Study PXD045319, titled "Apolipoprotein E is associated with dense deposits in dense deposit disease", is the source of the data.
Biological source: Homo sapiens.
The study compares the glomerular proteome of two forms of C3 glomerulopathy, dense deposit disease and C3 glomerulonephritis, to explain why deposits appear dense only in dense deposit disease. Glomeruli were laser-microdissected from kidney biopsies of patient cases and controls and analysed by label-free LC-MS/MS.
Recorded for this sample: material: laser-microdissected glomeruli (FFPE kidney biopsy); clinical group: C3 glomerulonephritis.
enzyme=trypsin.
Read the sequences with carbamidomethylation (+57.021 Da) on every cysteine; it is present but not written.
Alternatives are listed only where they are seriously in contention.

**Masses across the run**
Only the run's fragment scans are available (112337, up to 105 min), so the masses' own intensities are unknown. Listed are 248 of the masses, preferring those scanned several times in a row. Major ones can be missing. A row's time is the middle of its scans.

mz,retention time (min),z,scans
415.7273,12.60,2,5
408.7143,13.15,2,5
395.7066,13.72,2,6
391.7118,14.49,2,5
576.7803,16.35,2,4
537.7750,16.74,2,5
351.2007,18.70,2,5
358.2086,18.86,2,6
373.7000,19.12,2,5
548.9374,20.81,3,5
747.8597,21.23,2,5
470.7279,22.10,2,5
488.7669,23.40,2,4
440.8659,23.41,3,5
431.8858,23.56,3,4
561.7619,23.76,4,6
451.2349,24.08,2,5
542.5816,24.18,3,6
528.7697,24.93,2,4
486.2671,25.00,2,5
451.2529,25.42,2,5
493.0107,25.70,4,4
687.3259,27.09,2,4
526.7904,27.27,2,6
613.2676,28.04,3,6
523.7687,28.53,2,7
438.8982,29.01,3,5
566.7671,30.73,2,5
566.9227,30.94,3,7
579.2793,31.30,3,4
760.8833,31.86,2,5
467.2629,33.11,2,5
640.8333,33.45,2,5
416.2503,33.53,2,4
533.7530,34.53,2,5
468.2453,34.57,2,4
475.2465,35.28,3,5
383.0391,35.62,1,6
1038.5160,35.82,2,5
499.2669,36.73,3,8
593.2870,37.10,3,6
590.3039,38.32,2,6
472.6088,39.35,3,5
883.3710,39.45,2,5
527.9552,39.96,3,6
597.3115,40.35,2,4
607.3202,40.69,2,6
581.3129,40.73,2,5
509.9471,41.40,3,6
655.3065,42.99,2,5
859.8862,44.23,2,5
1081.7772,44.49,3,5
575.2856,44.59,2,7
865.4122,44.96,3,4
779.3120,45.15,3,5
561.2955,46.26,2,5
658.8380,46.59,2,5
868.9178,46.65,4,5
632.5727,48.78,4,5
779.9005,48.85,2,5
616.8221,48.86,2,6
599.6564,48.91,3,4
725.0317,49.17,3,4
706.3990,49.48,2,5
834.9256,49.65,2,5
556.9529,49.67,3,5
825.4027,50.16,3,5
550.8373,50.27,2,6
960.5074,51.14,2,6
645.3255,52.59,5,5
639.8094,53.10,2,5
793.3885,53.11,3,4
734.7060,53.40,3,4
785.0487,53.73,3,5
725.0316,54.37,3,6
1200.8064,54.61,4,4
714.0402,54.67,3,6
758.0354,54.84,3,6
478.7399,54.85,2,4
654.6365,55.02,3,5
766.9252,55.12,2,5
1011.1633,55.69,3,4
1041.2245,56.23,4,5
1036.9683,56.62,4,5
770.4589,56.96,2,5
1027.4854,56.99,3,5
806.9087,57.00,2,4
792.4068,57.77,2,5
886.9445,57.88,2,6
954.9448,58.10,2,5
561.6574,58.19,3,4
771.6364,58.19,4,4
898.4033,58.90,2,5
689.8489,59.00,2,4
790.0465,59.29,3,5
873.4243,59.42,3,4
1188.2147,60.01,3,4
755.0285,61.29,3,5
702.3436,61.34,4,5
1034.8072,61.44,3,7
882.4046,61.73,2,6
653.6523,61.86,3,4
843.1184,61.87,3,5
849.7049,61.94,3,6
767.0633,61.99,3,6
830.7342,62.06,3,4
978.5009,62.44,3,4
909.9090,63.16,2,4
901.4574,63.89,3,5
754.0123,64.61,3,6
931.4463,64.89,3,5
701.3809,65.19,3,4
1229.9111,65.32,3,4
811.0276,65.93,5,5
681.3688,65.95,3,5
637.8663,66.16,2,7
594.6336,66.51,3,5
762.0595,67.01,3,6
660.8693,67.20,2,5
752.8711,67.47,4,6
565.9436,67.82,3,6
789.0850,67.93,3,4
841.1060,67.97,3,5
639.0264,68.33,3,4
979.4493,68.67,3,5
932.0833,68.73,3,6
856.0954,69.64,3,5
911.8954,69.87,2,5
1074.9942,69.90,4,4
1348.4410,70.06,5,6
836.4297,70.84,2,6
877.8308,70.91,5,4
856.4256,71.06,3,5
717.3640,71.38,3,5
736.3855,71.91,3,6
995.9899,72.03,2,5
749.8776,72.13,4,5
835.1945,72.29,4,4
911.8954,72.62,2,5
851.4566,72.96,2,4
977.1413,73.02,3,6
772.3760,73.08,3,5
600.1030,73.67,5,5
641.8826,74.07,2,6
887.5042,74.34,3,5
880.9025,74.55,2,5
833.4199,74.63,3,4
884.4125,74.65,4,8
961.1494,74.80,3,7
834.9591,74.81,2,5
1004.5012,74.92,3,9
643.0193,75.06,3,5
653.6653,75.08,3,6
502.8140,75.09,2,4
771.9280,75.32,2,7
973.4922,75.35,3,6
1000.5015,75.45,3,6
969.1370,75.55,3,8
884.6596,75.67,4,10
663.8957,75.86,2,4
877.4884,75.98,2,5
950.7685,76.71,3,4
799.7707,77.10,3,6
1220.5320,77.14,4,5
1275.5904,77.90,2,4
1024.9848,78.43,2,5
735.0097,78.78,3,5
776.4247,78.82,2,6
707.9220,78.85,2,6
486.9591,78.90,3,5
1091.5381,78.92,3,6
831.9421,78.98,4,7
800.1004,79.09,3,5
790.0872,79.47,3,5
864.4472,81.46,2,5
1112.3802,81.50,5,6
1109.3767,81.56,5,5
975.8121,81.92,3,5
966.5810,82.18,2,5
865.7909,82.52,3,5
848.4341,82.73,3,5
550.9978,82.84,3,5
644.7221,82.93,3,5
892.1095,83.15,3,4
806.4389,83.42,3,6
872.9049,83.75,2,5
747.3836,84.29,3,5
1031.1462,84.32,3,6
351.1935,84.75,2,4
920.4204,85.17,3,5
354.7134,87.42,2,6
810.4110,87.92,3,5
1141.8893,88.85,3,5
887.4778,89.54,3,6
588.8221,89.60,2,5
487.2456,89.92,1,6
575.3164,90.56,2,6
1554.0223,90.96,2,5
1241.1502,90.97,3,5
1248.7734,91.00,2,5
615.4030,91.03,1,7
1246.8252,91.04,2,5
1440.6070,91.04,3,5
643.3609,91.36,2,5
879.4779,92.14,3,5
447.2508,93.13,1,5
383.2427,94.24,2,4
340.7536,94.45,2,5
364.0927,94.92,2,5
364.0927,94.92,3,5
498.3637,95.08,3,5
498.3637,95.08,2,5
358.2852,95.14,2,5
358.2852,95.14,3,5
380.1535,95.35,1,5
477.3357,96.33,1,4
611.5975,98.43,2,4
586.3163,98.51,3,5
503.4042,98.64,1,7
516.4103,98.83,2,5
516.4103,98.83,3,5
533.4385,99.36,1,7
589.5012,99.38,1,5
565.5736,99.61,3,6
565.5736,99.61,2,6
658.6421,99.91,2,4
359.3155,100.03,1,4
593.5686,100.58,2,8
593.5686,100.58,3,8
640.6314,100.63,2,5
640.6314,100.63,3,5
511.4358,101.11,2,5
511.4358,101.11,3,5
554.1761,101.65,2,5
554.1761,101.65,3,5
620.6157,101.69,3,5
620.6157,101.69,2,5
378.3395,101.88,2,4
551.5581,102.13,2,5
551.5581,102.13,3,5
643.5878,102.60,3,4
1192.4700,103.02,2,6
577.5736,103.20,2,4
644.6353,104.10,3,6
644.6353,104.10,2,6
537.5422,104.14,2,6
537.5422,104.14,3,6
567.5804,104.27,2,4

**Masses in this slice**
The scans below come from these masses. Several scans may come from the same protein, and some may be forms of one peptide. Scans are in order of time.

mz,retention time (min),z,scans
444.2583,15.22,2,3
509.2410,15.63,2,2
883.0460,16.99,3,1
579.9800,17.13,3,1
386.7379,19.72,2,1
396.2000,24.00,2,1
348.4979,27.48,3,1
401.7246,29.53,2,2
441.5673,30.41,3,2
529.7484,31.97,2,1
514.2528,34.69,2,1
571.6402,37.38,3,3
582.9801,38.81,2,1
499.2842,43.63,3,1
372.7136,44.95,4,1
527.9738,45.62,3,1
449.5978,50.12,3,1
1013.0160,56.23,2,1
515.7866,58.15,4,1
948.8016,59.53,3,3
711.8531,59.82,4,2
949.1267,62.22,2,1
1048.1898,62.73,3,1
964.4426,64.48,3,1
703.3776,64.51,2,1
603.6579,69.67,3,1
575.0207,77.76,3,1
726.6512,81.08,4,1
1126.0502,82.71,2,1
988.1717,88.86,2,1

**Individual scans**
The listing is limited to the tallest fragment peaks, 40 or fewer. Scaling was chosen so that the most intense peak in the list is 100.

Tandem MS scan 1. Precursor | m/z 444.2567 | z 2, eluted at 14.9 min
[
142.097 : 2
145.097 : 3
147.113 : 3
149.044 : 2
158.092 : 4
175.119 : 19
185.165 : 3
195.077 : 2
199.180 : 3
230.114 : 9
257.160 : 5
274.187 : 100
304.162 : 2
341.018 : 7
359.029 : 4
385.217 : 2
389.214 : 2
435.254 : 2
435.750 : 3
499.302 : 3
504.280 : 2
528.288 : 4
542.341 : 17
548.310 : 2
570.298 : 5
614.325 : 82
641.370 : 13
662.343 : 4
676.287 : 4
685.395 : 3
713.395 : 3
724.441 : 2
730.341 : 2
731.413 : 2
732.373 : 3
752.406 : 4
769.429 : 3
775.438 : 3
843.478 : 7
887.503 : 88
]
Best hit: TQLRDVR, 95%
Protein: Laminin subunit alpha-5 (LAMA5, O15230)
Fragment ions:
158.092 y1-NH3
175.119 y1
230.114 b2
257.160 y2-NH3
274.187 y2
385.217 y6-NH3^2+
389.214 y3
435.254 parent-H2O^2+
499.302 b4
528.288 y4-NH3
614.325 b5
641.370 y5-NH3
685.395 a6
713.395 b6
769.429 y6-NH3
887.503 parent

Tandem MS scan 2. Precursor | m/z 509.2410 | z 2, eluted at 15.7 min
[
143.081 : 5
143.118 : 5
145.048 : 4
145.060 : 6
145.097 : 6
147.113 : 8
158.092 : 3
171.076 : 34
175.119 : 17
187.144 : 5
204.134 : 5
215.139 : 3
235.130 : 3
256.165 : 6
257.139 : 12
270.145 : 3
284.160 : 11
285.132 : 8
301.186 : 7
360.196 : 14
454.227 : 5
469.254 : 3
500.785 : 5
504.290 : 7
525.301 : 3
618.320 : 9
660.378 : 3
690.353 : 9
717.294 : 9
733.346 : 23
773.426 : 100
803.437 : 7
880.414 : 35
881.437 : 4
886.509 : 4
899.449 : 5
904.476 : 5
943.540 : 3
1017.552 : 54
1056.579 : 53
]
Best hit: HFDETVNR, 98%
Protein: Dolichyl-diphosphooligosaccharide--protein glycosyltransferase subunit 1 (RPN1, P04843)
Fragment ions:
158.092 y1-NH3
175.119 y1
257.139 a2
285.132 b2
618.320 y5
733.346 y6
880.414 y7

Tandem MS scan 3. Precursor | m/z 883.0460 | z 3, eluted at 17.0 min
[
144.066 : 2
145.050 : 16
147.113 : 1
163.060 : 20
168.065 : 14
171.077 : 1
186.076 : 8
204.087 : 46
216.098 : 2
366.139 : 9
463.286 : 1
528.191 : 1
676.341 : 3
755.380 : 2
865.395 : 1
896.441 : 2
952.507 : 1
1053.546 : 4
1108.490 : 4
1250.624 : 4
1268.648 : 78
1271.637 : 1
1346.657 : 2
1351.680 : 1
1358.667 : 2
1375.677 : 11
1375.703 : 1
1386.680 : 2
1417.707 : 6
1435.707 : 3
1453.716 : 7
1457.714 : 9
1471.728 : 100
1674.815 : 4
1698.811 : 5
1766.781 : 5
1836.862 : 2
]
Best hit: N(HexNAc2Hex6)TTFNVESTKK, 90%
Protein: Integrin alpha-1 (ITGA1, P56199)
Fragment ions:
144.066 HexNAc fragment oxonium
147.113 y1
168.065 HexNAc-2H2O oxonium
186.076 HexNAc-H2O oxonium
204.087 HexNAc oxonium
216.098 b2
366.139 HexHexNAc oxonium
463.286 y4
528.191 Hex2HexNAc oxonium
952.507 y8
1053.546 y9
1268.648 Y0
1471.728 Y1
1674.815 Y2
1836.862 Y3

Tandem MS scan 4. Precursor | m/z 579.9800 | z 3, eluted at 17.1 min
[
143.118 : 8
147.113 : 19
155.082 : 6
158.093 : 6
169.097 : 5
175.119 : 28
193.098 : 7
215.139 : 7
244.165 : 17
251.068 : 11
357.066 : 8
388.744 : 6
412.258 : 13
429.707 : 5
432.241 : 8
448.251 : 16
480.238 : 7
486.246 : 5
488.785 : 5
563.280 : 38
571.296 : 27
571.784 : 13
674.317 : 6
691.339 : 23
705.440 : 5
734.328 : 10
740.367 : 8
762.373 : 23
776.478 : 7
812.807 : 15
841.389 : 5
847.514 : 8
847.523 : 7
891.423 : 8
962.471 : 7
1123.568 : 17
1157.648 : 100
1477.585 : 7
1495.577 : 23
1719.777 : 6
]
Best hit: IAHAK(me)AVAAEAQDTATR, 80%
Protein: Laminin subunit alpha-5 (LAMA5, O15230), if the peptide is right
Fragment ions:
158.093 y1-NH3
175.119 y1
388.744 b8^2+
448.251 y4
488.785 b10^2+
563.280 y5
674.317 y6-NH3
691.339 y6
705.440 b7
762.373 y7
776.478 b8
847.514 b9
891.423 y8
962.471 y9
1157.648 b12-H2O

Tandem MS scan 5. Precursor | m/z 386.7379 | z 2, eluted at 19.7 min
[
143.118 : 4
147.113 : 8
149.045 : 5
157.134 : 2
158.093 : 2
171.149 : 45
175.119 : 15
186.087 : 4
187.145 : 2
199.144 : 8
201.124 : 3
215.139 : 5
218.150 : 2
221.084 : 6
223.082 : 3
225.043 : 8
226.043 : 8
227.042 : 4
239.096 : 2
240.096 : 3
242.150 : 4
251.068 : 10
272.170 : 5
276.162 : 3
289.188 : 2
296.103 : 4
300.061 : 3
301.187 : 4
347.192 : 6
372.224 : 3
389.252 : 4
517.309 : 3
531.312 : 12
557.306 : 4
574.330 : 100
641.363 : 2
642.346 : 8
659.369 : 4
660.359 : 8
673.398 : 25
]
Best hit: VVGQLTR, 99%
Protein: PRKC apoptosis WT1 regulator protein (PAWR, Q96IZ0)
Fragment ions:
158.093 y1-NH3
171.149 a2
175.119 y1
186.087 internal-GQ
187.145 internal-LT-CO
199.144 b2
215.139 internal-LT
242.150 internal-QL
372.224 y3-NH3
389.252 y3
517.309 y4
557.306 y5-NH3
574.330 y5
673.398 y6

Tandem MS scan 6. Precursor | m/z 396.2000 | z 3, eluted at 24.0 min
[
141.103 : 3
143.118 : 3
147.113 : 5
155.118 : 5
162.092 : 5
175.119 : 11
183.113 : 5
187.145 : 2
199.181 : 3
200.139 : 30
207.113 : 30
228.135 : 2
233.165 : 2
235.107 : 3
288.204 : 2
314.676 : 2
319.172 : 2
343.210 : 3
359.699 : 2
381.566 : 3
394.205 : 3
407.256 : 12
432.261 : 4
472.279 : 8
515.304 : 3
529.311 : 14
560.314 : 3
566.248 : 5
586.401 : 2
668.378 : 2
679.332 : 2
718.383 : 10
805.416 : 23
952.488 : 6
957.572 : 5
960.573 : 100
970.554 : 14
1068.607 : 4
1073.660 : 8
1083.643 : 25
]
Best hit: SFFSGTQERK, 99%
Protein: Integrin alpha-1 (ITGA1, P56199)
Fragment ions:
147.113 y1
207.113 a2
235.107 b2
359.699 y6^2+
394.205 y7-H2O^2+
432.261 y3
560.314 y4
718.383 y6
805.416 y7
952.488 y8
Probable second peptide in the scan: NIFKRPLGSR (3+, m/z 396.57): y1 175.119, b2 228.135, y3 319.172, y5 529.311, y8 960.573, y9 1073.660

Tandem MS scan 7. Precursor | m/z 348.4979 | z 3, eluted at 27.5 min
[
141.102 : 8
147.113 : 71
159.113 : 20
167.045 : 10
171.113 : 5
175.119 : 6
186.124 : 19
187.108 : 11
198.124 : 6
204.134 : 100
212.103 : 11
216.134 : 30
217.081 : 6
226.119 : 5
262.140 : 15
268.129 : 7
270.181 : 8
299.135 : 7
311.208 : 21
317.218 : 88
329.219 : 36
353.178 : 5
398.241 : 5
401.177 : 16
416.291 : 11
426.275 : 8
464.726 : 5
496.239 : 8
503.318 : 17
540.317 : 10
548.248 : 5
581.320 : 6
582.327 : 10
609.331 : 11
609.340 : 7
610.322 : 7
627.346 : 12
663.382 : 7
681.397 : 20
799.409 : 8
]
Best hit: DERFFSDK, 99%
Protein: Kappa-casein (CSN3, P02668, Bos taurus), a common contaminant
Fragment ions:
147.113 y1
217.081 a2
262.140 y2
401.177 b3
464.726 y7^2+
496.239 y4
548.248 b4
799.409 y6
Probable second peptide in the scan: SKLPNSVLGK (3+, m/z 348.21): y2 204.134, b2 216.134, y3 317.218, b3 329.219, y5 503.318, b5 540.317, b6 627.346

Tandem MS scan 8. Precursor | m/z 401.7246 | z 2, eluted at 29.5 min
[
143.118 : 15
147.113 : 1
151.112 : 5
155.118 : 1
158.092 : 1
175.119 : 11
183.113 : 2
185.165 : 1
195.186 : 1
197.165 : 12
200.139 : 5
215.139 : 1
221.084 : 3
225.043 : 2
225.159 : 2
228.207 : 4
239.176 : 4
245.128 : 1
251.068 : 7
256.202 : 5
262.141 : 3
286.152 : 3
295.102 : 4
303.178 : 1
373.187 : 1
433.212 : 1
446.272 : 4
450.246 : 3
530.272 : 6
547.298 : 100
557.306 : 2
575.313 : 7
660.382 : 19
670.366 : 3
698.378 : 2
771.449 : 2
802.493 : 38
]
Best hit: NLESALR, 70% / LNELSAR, 15%
Another sequence also explains some of the peaks.
Protein: Cytoplasmic dynein 1 heavy chain 1 (DYNC1H1, Q14204), if the peptide is right
Fragment ions, taking the likeliest candidate:
158.092 y1-NH3
175.119 y1
200.139 a2
446.272 y4
557.306 y5-H2O
575.313 y5

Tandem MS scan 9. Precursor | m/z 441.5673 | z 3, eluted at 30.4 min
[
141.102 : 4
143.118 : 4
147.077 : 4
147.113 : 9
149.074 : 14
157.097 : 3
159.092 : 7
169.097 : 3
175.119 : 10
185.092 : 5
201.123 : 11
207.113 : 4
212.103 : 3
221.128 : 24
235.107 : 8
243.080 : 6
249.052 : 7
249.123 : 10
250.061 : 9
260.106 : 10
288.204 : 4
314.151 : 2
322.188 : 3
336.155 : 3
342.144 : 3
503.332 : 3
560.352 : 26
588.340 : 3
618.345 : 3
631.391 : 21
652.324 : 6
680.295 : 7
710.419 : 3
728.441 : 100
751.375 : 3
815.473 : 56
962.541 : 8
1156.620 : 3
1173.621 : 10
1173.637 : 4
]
Best hit: MQTFSPAGSKLR, 99%
Protein: Laminin subunit alpha-5 (LAMA5, O15230)
Fragment ions:
141.102 internal-PA-CO
157.097 internal-SP-CO
169.097 internal-PA
175.119 y1
185.092 internal-SP
207.113 internal-FS-CO
221.128 internal-TF-CO
235.107 internal-FS
243.080 b2-NH3
249.123 internal-TF
260.106 b2
288.204 y2
336.155 internal-TFS
503.332 y4
560.352 y5
631.391 y6
728.441 y7
815.473 y8
962.541 y9
1173.637 y11-H2O

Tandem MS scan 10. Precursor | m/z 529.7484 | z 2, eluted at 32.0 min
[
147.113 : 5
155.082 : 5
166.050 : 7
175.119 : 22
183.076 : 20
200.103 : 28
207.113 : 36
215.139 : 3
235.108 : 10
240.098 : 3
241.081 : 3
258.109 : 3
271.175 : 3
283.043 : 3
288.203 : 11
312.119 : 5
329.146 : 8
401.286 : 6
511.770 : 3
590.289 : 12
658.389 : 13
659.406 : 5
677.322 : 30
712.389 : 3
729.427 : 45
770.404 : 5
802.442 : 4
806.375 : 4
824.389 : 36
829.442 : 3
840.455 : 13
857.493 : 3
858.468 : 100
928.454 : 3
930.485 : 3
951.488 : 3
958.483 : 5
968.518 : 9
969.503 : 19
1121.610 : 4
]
Against scan 6, this peptide measures about 128.10 Da lighter. Recurring here: that scan's b2. Moved by the same mass: that scan's y6 to 590.289 (y5 here), y7 to 677.322 (y6 here), y8 to 824.389 (y7 here).
Best hit: SFFSGTQER, 99%
Protein: Integrin alpha-1 (ITGA1, P56199)
Fragment ions:
175.119 y1
207.113 a2
235.108 b2
590.289 y5
677.322 y6
806.375 y7-H2O
824.389 y7
Probable second peptide in the scan: AQEAEQLLR (2+, m/z 529.29): b2 200.103, y2 288.203, b3 329.146, y3 401.286, y5 658.389, y6 729.427, y7 858.468

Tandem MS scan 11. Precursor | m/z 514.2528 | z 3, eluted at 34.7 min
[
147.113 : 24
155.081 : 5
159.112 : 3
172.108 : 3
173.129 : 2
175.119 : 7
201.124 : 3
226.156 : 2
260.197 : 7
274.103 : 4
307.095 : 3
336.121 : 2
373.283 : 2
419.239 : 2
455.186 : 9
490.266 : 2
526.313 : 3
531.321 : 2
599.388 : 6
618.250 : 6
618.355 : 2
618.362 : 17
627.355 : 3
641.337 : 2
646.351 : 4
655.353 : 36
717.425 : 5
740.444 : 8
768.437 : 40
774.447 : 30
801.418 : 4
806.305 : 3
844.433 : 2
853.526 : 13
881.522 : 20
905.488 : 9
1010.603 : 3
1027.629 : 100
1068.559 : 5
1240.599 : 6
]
Best hit: QATGDYMGVSLRDK, 99%
Protein: Laminin subunit alpha-5 (LAMA5, O15230)
Fragment ions:
147.113 y1
172.108 a2
274.103 internal-TGD
336.121 internal-GDY
455.186 b5-H2O
531.321 y4
618.250 b6-H2O
618.355 y5
717.425 y6
774.447 y7
905.488 y8
1068.559 y9
1240.599 y11
Probable second peptide in the scan: RQGALELIK (2+, m/z 514.32): y2 260.197, y3 373.283, b5 526.313, b6 655.353, b7 768.437, b8 881.522

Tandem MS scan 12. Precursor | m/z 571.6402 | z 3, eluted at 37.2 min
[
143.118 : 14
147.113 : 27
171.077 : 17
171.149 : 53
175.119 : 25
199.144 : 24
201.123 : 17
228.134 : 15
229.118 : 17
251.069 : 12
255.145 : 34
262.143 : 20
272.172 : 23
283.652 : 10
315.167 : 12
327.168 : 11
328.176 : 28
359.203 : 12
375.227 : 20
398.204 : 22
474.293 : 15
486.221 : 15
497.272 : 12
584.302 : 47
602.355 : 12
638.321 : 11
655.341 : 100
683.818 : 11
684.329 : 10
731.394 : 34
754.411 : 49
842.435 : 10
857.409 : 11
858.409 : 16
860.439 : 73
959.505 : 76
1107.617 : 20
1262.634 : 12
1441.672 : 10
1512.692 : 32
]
Best hit: KEPTQAVVEEQVLDK, 99%
Protein: Band 4.1-like protein 2 (EPB41L2, O43491)
Fragment ions:
147.113 y1
171.149 internal-VV-CO
199.144 internal-VV
201.123 internal-VE-CO
228.134 internal-QV
229.118 internal-VE
262.143 y2
283.652 b5-H2O^2+
327.168 internal-PTQ
328.176 b6^2+
375.227 y3
398.204 internal-PTQA
474.293 y4
486.221 internal-VEEQ
497.272 internal-PTQAV
584.302 b5
602.355 y5
638.321 b6-NH3
655.341 b6
731.394 y6
754.411 b7
842.435 y7-H2O
860.439 y7
959.505 y8

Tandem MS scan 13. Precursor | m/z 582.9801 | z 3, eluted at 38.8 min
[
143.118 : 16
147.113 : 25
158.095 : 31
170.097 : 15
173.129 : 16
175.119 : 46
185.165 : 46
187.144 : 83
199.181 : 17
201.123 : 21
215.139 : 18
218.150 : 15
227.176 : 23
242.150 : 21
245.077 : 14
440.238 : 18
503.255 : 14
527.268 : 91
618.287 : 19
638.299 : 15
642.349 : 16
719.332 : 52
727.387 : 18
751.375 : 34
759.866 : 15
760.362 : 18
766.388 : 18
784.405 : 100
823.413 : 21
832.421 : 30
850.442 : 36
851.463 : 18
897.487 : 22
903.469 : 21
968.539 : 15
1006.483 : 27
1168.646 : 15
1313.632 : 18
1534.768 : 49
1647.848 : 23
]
Best hit: VLGGDHSLAIGSISGHAR, 99%
Protein: Arginase-1 (ARG1, P05089)
Fragment ions:
158.095 y1-NH3
173.129 internal-SL-CO
175.119 y1
185.165 a2
201.123 internal-SL
242.150 internal-AIG
440.238 y4
527.268 y5
727.387 y7
766.388 y8-H2O
784.405 y8
832.421 b9-H2O
850.442 b9
897.487 y9
968.539 y10
1168.646 y12
1534.768 y16
1647.848 y17

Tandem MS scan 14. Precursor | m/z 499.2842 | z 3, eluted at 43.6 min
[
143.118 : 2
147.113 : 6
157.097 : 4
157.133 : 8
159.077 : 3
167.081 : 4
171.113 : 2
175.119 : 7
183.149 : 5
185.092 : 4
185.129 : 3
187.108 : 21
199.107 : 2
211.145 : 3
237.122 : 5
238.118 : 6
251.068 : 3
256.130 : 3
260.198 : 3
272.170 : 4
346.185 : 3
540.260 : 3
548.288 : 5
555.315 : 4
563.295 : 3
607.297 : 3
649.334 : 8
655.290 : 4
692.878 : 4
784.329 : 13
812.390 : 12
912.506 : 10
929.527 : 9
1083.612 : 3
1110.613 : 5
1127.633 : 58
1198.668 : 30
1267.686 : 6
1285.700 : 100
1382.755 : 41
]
Best hit: LPSAPTPLRPGFSR, 99%
Protein: Caskin-2 (CASKIN2, Q8WXE0)
Fragment ions:
157.097 internal-PS-CO
159.077 internal-SA
167.081 internal-PS-H2O
171.113 internal-PT-CO
175.119 y1
183.149 a2
185.092 internal-PS
199.107 internal-PT
211.145 b2
238.118 internal-PSA-H2O
256.130 internal-PSA
555.315 y10-H2O^2+
563.295 y5
912.506 y8-NH3
929.527 y8
1110.613 y10-NH3
1127.633 y10
1198.668 y11
1267.686 y12-H2O
1285.700 y12
1382.755 y13

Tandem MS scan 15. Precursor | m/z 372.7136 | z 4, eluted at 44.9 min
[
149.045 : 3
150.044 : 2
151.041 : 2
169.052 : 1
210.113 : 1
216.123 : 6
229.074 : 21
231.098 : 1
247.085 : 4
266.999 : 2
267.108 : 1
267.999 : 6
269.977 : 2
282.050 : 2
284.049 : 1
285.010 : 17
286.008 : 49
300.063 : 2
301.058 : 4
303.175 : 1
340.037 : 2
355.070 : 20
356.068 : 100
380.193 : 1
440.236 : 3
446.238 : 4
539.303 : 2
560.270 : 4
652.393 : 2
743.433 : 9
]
Best hit: LEHLITELVHQR, 90%
Protein: Cytoplasmic dynein 1 heavy chain 1 (DYNC1H1, Q14204)
Fragment ions:
303.175 y2
380.193 b3
440.236 y3
539.303 y4
652.393 y5

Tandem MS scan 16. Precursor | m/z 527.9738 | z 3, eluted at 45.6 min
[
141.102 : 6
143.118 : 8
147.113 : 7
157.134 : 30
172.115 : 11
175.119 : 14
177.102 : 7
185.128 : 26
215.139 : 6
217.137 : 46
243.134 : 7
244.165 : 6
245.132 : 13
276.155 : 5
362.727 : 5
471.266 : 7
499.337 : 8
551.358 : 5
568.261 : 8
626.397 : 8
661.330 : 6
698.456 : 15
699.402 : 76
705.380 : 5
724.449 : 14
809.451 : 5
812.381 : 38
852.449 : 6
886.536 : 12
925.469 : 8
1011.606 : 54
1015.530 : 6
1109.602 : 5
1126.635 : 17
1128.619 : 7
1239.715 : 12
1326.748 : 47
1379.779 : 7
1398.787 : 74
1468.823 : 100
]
Best hit: LAASLDGARTPLLQR, 99%
Protein: Laminin subunit alpha-5 (LAMA5, O15230)
Fragment ions:
157.134 a2
175.119 y1
185.128 b2
626.397 y5
699.402 y13^2+
1011.606 y9
1109.602 y10-NH3
1126.635 y10
1239.715 y11
1326.748 y12
1379.779 y13-H2O
1468.823 y14

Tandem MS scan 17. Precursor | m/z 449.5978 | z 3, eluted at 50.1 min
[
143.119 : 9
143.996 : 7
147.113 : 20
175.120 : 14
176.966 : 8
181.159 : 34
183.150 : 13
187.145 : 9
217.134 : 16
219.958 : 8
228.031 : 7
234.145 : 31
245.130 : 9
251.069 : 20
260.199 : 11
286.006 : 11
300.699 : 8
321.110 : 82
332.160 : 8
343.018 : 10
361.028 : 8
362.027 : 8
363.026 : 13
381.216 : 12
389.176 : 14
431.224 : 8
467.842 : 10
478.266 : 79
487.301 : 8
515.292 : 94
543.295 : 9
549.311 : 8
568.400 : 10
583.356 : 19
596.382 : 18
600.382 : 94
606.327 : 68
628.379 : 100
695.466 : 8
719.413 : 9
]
Best hit: SRTIGIIGAPFSK, 99%
Protein: Arginase-1 (ARG1, P05089)
Fragment ions:
147.113 y1
217.134 internal-PF-CO
234.145 y2
245.130 internal-PF
332.160 internal-PFS
381.216 y3
478.266 y4
487.301 a5
515.292 b5
549.311 y5
600.382 a6
606.327 y6
628.379 b6
719.413 y7

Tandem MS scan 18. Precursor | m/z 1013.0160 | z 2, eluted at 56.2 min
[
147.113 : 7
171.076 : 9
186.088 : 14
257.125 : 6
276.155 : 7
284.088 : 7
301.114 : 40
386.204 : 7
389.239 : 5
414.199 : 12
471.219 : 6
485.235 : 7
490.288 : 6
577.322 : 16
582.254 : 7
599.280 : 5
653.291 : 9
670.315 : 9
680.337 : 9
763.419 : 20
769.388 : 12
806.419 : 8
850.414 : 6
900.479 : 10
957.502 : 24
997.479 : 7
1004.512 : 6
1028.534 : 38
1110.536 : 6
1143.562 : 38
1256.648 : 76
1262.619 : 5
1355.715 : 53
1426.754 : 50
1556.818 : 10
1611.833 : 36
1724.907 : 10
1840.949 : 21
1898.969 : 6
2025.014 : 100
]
Best hit: GQDLGQAVLDAGHSVSTLEK, 99%
Protein: Laminin subunit alpha-5 (LAMA5, O15230)
Fragment ions:
147.113 y1
186.088 b2
257.125 internal-GQA
276.155 y2
284.088 b3-NH3
301.114 b3
386.204 a4
389.239 y3
414.199 b4
471.219 b5
490.288 y4
577.322 y5
582.254 b6-NH3
599.280 b6
653.291 b7-NH3
670.315 b7
763.419 y7
769.388 b8
806.419 y16^2+
900.479 y8
957.502 y9
1004.512 parent-NH3^2+
1028.534 y10
1143.562 y11
1256.648 y12
1262.619 b13
1355.715 y13
1426.754 y14
1611.833 y16
1724.907 y17
2025.014 parent

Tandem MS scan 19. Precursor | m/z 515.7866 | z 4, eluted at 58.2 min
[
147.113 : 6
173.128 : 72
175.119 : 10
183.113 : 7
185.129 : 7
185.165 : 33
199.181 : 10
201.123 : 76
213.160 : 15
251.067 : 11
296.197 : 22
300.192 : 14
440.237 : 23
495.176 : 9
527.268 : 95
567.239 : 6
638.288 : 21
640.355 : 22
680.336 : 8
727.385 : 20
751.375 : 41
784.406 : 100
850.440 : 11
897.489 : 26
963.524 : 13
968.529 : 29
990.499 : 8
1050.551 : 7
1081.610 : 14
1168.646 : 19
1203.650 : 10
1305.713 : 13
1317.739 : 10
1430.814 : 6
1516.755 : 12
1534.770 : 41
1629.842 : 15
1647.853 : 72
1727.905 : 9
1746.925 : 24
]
Against scan 13, this peptide measures about 313.20 Da heavier. Recurring here: scan 13's y5, y7, y8, y9, y10, y12, y16 and y17.
Best hit: ISLVLGGDHSLAIGSISGHAR, 99%
Protein: Arginase-1 (ARG1, P05089)
Fragment ions:
173.128 a2
175.119 y1
183.113 b2-H2O
185.129 internal-LA
185.165 internal-LV-CO
201.123 b2
213.160 internal-LV
296.197 b3-H2O
300.192 internal-SLV
440.237 y4
527.268 y5
640.355 y6
727.385 y7
784.406 y8
897.489 y9
968.529 y10
1081.610 y11
1168.646 y12
1305.713 y13
1516.755 y16-H2O
1534.770 y16
1629.842 y17-H2O
1647.853 y17
1746.925 y18

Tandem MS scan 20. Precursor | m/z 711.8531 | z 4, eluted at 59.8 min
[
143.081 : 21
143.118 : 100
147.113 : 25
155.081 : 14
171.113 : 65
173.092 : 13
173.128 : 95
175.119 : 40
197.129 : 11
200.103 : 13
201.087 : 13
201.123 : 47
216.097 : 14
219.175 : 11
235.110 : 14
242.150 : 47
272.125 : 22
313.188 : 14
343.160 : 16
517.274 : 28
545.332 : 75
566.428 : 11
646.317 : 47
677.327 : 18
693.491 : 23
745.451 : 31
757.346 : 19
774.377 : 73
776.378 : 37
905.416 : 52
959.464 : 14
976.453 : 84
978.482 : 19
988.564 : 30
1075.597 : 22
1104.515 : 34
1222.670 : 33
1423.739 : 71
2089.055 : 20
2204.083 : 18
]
Best hit: AVAAEAQDTATRVQSQLQAMQENVER, 90%
Protein: Laminin subunit alpha-5 (LAMA5, O15230)
Fragment ions:
143.081 internal-AA
143.118 a2
155.081 internal-TA-H2O
171.113 b2
173.092 internal-TA
175.119 y1
200.103 internal-AQ
201.087 internal-AE
216.097 internal-QS
242.150 b3
272.125 internal-AAE
313.188 b4
343.160 internal-ENV
517.274 y4
646.317 y5
757.346 y6-NH3
774.377 y6
905.416 y7
976.453 y8
1104.515 y9
2089.055 y18
2204.083 y19
Probable second peptide in the scan: TVFSGSVSIPSITK (2+, m/z 711.90): y1 147.113, b2 201.123, y5 545.332, y7 745.451, y10 988.564, y11 1075.597, y12 1222.670

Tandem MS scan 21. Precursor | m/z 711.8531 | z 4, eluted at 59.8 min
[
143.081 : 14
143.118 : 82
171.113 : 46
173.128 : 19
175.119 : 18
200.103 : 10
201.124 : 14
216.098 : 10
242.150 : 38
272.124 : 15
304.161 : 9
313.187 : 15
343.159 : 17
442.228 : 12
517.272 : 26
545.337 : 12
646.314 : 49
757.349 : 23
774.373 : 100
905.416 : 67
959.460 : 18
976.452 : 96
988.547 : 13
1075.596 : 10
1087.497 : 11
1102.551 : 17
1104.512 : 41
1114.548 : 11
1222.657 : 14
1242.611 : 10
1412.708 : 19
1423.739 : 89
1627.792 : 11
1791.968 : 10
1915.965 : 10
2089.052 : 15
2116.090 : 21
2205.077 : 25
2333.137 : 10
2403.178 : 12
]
The same precursor as scan 20 and at about the same time. Shared peaks include scan 20's y1, y4, y5, y6, y7, y8, y9 and y18.
Best hit: AVAAEAQDTATRVQSQLQAMQENVER, 99%
Protein: Laminin subunit alpha-5 (LAMA5, O15230)
Fragment ions:
143.081 internal-AA
143.118 a2
171.113 b2
175.119 y1
200.103 internal-AQ
216.098 internal-QS
242.150 b3
272.124 internal-AAE
304.161 y2
313.187 b4
343.159 internal-ENV
442.228 b5
517.272 y4
646.314 y5
757.349 y6-NH3
774.373 y6
905.416 y7
976.452 y8
1087.497 y9-NH3
1102.551 y19^2+
1104.512 y9
1412.708 b14
1627.792 b16
2089.052 y18
2403.178 y21

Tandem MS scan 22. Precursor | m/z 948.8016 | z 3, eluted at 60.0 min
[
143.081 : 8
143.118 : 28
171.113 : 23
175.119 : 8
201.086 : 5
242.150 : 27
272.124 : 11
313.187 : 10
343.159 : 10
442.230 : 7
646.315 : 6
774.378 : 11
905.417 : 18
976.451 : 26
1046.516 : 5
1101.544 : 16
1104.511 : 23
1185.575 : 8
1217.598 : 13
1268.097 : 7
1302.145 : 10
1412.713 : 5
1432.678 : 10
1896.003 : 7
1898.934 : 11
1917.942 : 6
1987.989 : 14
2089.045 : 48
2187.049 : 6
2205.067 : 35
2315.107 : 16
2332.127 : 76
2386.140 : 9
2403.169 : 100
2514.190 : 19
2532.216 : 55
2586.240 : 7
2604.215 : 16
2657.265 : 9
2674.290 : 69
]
Same neutral mass as scan 20, at another charge and at about the same time. Shared peaks include that scan's b4, y1, y5, y6, y7, y8, y9 and y18.
Best hit: AVAAEAQDTATRVQSQLQAMQENVER, 99%
Protein: Laminin subunit alpha-5 (LAMA5, O15230)
Fragment ions:
143.081 internal-AA
143.118 a2
171.113 b2
175.119 y1
201.086 internal-AE
242.150 b3
272.124 internal-AAE
313.187 b4
343.159 internal-ENV
442.230 b5
646.315 y5
774.378 y6
905.417 y7
976.451 y8
1104.511 y9
1185.575 b12
1217.598 y10
1412.713 b14
1432.678 y12
1898.934 y16-H2O
1987.989 y17
2089.045 y18
2187.049 y19-NH3
2315.107 y20-NH3
2332.127 y20
2386.140 y21-NH3
2403.169 y21
2514.190 y22-H2O
2532.216 y22
2586.240 y23-NH3
2657.265 y24-NH3
2674.290 y24

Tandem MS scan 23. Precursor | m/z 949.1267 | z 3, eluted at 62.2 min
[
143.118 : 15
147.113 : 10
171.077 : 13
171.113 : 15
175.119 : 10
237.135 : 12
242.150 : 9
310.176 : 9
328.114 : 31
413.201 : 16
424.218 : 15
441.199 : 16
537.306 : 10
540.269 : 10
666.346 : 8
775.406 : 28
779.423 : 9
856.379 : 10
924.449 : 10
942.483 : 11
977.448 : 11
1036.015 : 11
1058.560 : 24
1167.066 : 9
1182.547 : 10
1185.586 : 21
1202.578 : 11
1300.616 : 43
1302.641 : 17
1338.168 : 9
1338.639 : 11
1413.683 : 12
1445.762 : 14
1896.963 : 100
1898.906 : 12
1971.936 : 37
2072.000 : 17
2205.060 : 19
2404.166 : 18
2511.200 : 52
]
Against scan 20, the neutral mass is about 0.97 Da heavier. The peaks in common include that scan's b2, b3 and y1. Moved by the same mass: scan 20's y8 to 977.448, y19 to 2205.060.
Best hit: AVAAEAQDTATRVQSQLQAMQEN(deam)VER, 55% / AVAAEAQDTATRVQSQLQAMQ(deam)ENVER, 25%
These differ only in where the modification sits.
Protein: Laminin subunit alpha-5 (LAMA5, O15230), if the peptide is right
Fragment ions, taking the likeliest candidate:
143.118 a2
171.113 b2
175.119 y1
242.150 b3
424.218 b5-H2O
977.448 y8
1036.015 b20^2+
1167.066 y20^2+
1185.586 b12
1202.578 y21^2+
1302.641 y23^2+
1971.936 y17-NH3
2072.000 y18-H2O
2205.060 y19
2404.166 y21

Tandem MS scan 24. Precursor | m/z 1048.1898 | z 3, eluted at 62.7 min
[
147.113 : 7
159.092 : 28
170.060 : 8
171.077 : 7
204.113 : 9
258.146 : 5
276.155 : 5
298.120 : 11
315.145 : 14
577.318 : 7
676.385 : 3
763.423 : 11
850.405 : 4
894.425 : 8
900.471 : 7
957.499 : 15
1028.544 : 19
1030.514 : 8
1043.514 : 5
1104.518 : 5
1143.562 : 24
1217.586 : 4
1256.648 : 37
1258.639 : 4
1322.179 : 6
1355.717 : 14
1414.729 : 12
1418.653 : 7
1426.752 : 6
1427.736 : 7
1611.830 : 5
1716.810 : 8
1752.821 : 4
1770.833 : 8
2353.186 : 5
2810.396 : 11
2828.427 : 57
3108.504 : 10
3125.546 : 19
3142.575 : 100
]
Relative to scan 18, this peptide measures about 1117.53 Da heavier. The peaks in common include scan 18's y8, y9, y10, y11, y12, y13, y14 and y16. Moved by the same mass: that scan's b3 to 1418.653 (b12 here), b6 to 1716.810 (b15 here).
Best hit: WQGQYEGLRGQDLGQAVLDAGHSVSTLEK, 99%
Protein: Laminin subunit alpha-5 (LAMA5, O15230)
Fragment ions:
147.113 y1
159.092 imm W
258.146 y2-H2O
276.155 y2
298.120 b2-NH3
315.145 b2
577.318 y5
676.385 y6
763.423 y7
850.405 b15-NH3^2+
894.425 b16^2+
900.471 y8
957.499 y9
1028.544 y10
1143.562 y11
1256.648 y12
1322.179 y25^2+
1355.717 y13
1414.729 y27^2+
1418.653 b12
1426.752 y14
1611.830 y16
1716.810 b15
1770.833 b16-NH3
2810.396 y27-H2O
2828.427 y27

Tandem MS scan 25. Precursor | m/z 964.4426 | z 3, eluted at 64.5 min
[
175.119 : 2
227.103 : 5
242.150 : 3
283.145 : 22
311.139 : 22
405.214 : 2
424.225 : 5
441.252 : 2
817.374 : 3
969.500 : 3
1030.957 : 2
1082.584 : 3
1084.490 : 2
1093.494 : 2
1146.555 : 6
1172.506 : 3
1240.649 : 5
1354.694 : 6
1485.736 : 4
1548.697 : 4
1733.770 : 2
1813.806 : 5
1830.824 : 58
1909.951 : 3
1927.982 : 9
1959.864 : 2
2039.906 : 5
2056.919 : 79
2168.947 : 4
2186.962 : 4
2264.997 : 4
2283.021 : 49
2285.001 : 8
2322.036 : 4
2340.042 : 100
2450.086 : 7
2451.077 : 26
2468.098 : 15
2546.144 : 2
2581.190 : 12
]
Best hit: FYLQGPEPEPGQGTEDRFVMYMGSR, 99%
Protein: Laminin subunit alpha-5 (LAMA5, O15230)
Fragment ions:
175.119 y1
227.103 internal-PE
242.150 internal-LQ
283.145 a2
311.139 b2
405.214 internal-YLQ
424.225 b3
1084.490 y19-H2O^2+
1093.494 y19^2+
1146.555 y9
1548.697 y13
1733.770 y15
1813.806 y16-NH3
1830.824 y16
1959.864 y17
2039.906 y18-NH3
2056.919 y18
2168.947 y19-NH3
2264.997 y20-H2O
2283.021 y20
2322.036 y21-H2O
2340.042 y21
2450.086 y22-H2O
2451.077 y22-NH3
2468.098 y22
2581.190 y23
Probable second peptide in the scan: ISIEMNGTLEDQLSHLK (2+, m/z 964.49): y8 969.500, y9 1082.584, y11 1240.649, y12 1354.694, y13 1485.736

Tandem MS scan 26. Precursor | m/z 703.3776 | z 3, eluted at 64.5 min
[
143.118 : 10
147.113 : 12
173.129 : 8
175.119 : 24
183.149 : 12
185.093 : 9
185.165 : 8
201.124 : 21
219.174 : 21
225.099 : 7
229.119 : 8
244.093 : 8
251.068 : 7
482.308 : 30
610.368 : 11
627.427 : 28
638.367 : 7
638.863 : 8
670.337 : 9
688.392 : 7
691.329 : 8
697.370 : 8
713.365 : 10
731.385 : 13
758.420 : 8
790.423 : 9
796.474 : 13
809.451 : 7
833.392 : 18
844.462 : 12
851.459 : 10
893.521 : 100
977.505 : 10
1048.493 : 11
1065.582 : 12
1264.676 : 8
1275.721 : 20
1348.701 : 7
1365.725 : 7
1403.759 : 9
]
Best hit: HSQFIGYPITLYLEK(me)ER, 30%
Protein: Heat shock protein HSP 90-beta (HSP90AB1, P08238) (or a close relative), if the peptide is right
Fragment ions:
175.119 y1
225.099 b2
638.367 y10^2+
638.863 y10^2+ isotope
670.337 b6
688.392 y5
697.370 parent-H2O^3+
833.392 b7
851.459 y6
977.505 y16-NH3^2+
1065.582 y8
1275.721 y10

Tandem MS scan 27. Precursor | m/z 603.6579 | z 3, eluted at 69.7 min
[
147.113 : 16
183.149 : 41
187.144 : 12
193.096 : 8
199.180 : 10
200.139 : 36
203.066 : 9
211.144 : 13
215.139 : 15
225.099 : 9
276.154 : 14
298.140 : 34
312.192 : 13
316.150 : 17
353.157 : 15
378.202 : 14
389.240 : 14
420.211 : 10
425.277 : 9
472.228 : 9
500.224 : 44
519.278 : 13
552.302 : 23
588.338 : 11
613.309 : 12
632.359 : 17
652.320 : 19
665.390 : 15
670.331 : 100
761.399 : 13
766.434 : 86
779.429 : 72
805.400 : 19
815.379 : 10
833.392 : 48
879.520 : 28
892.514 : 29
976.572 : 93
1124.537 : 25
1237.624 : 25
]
Best hit: HSQFIGYPITLYLEK, 70% / HSQFLGYPITLYLEK, 30%
I/L variants: identical fragment masses.
Protein: Heat shock protein HSP 90-beta (HSP90AB1, P08238) (or a close relative)
Fragment ions, taking the likeliest candidate:
147.113 y1
183.149 internal-PI-CO
187.144 internal-IT-CO
211.144 internal-PI
215.139 internal-IT
225.099 b2
276.154 y2
312.192 internal-PIT
353.157 b3
378.202 internal-TLY
389.240 y3
425.277 internal-PITL
472.228 a4
500.224 b4
552.302 y4
588.338 internal-PITLY
613.309 b5
652.320 b6-H2O
665.390 y5
670.331 b6
766.434 y6
805.400 a7
815.379 b7-H2O
833.392 b7
879.520 y7
976.572 y8
Probable second peptide in the scan: DSLIFLVDASK (2+, m/z 604.33): b2 203.066, b3 316.150, y4 420.211, y5 519.278, y6 632.359, y7 779.429, y8 892.514

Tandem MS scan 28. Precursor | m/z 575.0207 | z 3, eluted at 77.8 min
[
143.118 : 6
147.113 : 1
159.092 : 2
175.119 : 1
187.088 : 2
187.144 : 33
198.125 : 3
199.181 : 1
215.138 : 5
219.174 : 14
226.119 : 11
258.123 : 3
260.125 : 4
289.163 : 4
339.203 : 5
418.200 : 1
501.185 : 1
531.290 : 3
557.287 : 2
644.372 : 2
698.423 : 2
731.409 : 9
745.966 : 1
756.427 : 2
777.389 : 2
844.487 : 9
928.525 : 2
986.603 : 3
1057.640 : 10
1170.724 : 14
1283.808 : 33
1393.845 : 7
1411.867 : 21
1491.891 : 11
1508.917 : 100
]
Best hit: TLPQLLAK(me)LSILENR, 90%
Protein: Laminin subunit alpha-5 (LAMA5, O15230)
Fragment ions:
175.119 y1
187.144 a2
198.125 internal-PQ-CO
215.138 b2
226.119 internal-PQ
289.163 y2
339.203 internal-LPQ
418.200 y3
531.290 y4
644.372 y5
731.409 y6
745.966 y13-H2O^2+
844.487 y7
986.603 y8
1057.640 y9
1170.724 y10
1283.808 y11
1393.845 y12-H2O
1411.867 y12
1491.891 y13-NH3
1508.917 y13

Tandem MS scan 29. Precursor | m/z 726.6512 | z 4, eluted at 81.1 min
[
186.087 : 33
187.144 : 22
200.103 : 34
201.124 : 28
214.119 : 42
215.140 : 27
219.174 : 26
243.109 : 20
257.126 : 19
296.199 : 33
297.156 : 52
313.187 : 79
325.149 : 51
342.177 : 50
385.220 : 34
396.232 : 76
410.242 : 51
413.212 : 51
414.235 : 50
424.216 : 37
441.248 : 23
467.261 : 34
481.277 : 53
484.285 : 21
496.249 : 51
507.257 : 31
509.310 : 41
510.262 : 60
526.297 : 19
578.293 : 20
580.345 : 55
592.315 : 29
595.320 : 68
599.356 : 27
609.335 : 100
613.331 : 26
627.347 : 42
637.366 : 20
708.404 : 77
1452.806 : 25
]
Best hit: none found

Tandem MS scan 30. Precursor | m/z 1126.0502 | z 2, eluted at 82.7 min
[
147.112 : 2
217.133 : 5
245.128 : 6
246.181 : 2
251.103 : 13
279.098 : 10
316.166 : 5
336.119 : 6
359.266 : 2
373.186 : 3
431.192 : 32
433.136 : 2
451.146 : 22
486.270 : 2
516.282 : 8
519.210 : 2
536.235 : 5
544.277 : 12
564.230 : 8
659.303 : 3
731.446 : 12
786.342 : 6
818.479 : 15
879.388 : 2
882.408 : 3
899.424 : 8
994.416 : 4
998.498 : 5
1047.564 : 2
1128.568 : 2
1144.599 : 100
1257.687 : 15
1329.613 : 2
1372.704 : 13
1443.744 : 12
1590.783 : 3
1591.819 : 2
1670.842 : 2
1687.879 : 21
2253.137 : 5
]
Best hit: DYGDLPFADIPNDSPFQIVK, 99%
Protein: Arginase-1 (ARG1, P05089)
Fragment ions:
147.112 y1
217.133 internal-PF-CO
245.128 internal-PF
246.181 y2
251.103 a2
279.098 b2
316.166 internal-PFA
336.119 b3
359.266 y3
373.186 internal-PFQ
431.192 internal-PFAD
433.136 b4-H2O
451.146 b4
486.270 internal-PFQI
536.235 a5
544.277 internal-PFADI
564.230 b5
731.446 y6
818.479 y7
879.388 b8
994.416 b9
1144.599 y10
1257.687 y11
1372.704 y12
1443.744 y13
1670.842 y15-NH3
1687.879 y15

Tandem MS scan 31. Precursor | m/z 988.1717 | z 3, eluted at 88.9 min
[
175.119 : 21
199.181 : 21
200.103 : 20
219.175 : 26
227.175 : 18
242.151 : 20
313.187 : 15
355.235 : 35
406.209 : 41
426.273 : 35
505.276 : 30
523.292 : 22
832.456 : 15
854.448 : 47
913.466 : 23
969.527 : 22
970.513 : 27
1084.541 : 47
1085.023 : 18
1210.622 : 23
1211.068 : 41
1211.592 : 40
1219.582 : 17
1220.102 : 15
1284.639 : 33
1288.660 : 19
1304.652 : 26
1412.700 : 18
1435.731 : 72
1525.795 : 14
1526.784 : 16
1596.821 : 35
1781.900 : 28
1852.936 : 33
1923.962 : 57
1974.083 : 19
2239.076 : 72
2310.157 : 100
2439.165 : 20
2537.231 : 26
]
Best hit: ILQAVQAAEDAAGQALQQ(deam)ADHTWATVVR, 90%
Protein: Laminin subunit alpha-5 (LAMA5, O15230)
Fragment ions:
175.119 y1
199.181 a2
200.103 internal-QA
227.175 b2
242.151 internal-LQ
313.187 internal-LQA
355.235 b3
426.273 b4
832.456 y7
969.527 y8
1084.541 y9
1211.068 y23-NH3^2+
1219.582 y23^2+
1284.639 y11
1304.652 y25^2+
1412.700 y12
1525.795 y13
1596.821 y14
1781.900 y16
1852.936 y17
1923.962 y18
2239.076 y21
2310.157 y22
2537.231 y24

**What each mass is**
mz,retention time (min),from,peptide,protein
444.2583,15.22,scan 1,TQLRDVR,LAMA5
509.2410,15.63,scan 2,HFDETVNR,RPN1
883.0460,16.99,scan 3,N(HexNAc2Hex6)TTFNVESTKK,ITGA1
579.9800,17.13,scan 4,IAHAK(me)AVAAEAQDTATR (uncertain),"LAMA5, if the peptide is right"
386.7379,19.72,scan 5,VVGQLTR,PAWR
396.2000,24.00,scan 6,SFFSGTQERK,ITGA1
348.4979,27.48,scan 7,DERFFSDK,"CSN3 of Bos taurus, a contaminant"
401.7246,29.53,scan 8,NLESALR (uncertain),"DYNC1H1, if the peptide is right"
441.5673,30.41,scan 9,MQTFSPAGSKLR,LAMA5
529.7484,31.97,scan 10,SFFSGTQER,ITGA1
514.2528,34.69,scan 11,QATGDYMGVSLRDK,LAMA5
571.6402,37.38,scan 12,KEPTQAVVEEQVLDK,EPB41L2
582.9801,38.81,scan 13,VLGGDHSLAIGSISGHAR,ARG1
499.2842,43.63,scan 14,LPSAPTPLRPGFSR,CASKIN2
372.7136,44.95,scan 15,LEHLITELVHQR,DYNC1H1
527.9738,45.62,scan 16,LAASLDGARTPLLQR,LAMA5
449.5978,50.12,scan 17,SRTIGIIGAPFSK,ARG1
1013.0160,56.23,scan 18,GQDLGQAVLDAGHSVSTLEK,LAMA5
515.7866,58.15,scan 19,ISLVLGGDHSLAIGSISGHAR,ARG1
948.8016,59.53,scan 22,AVAAEAQDTATRVQSQLQAMQENVER,LAMA5
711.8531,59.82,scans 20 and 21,AVAAEAQDTATRVQSQLQAMQENVER,LAMA5
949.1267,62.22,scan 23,AVAAEAQDTATRVQSQLQAMQEN(deam)VER (uncertain),"LAMA5, if the peptide is right"
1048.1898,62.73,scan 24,WQGQYEGLRGQDLGQAVLDAGHSVSTLEK,LAMA5
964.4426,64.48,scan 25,FYLQGPEPEPGQGTEDRFVMYMGSR,LAMA5
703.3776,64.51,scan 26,HSQFIGYPITLYLEK(me)ER (only a guess),"HSP90AB1 (or a close relative), if the peptide is right"
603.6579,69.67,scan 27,HSQFIGYPITLYLEK (I or L uncertain),HSP90AB1 (or a close relative)
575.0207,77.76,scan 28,TLPQLLAK(me)LSILENR,LAMA5
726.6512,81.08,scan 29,unassigned,-
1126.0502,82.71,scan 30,DYGDLPFADIPNDSPFQIVK,ARG1
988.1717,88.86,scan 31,ILQAVQAAEDAAGQALQQ(deam)ADHTWATVVR,LAMA5

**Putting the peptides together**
- Scans 1, 9, 11, 16, 18, 20, 21, 22, 24, 25, 28 and 31: 10 peptides of Laminin subunit alpha-5 (LAMA5, O15230). These scans cover residues 2457-2483, 2528-2555, 2595-2601, 2634-2703 and 2764-2802 of its 3695 residues. Scans 4 and 23 may belong here too.
- Scans 3, 6 and 10: 3 peptides of Integrin alpha-1 (ITGA1, P56199). These scans cover residues 418-428 and 735-744 of its 1179 residues.
- Scans 13, 17, 19 and 30: 4 peptides of Arginase-1 (ARG1, P05089). These scans cover residues 5-17, 49-68 and 93-113 of its 322 residues.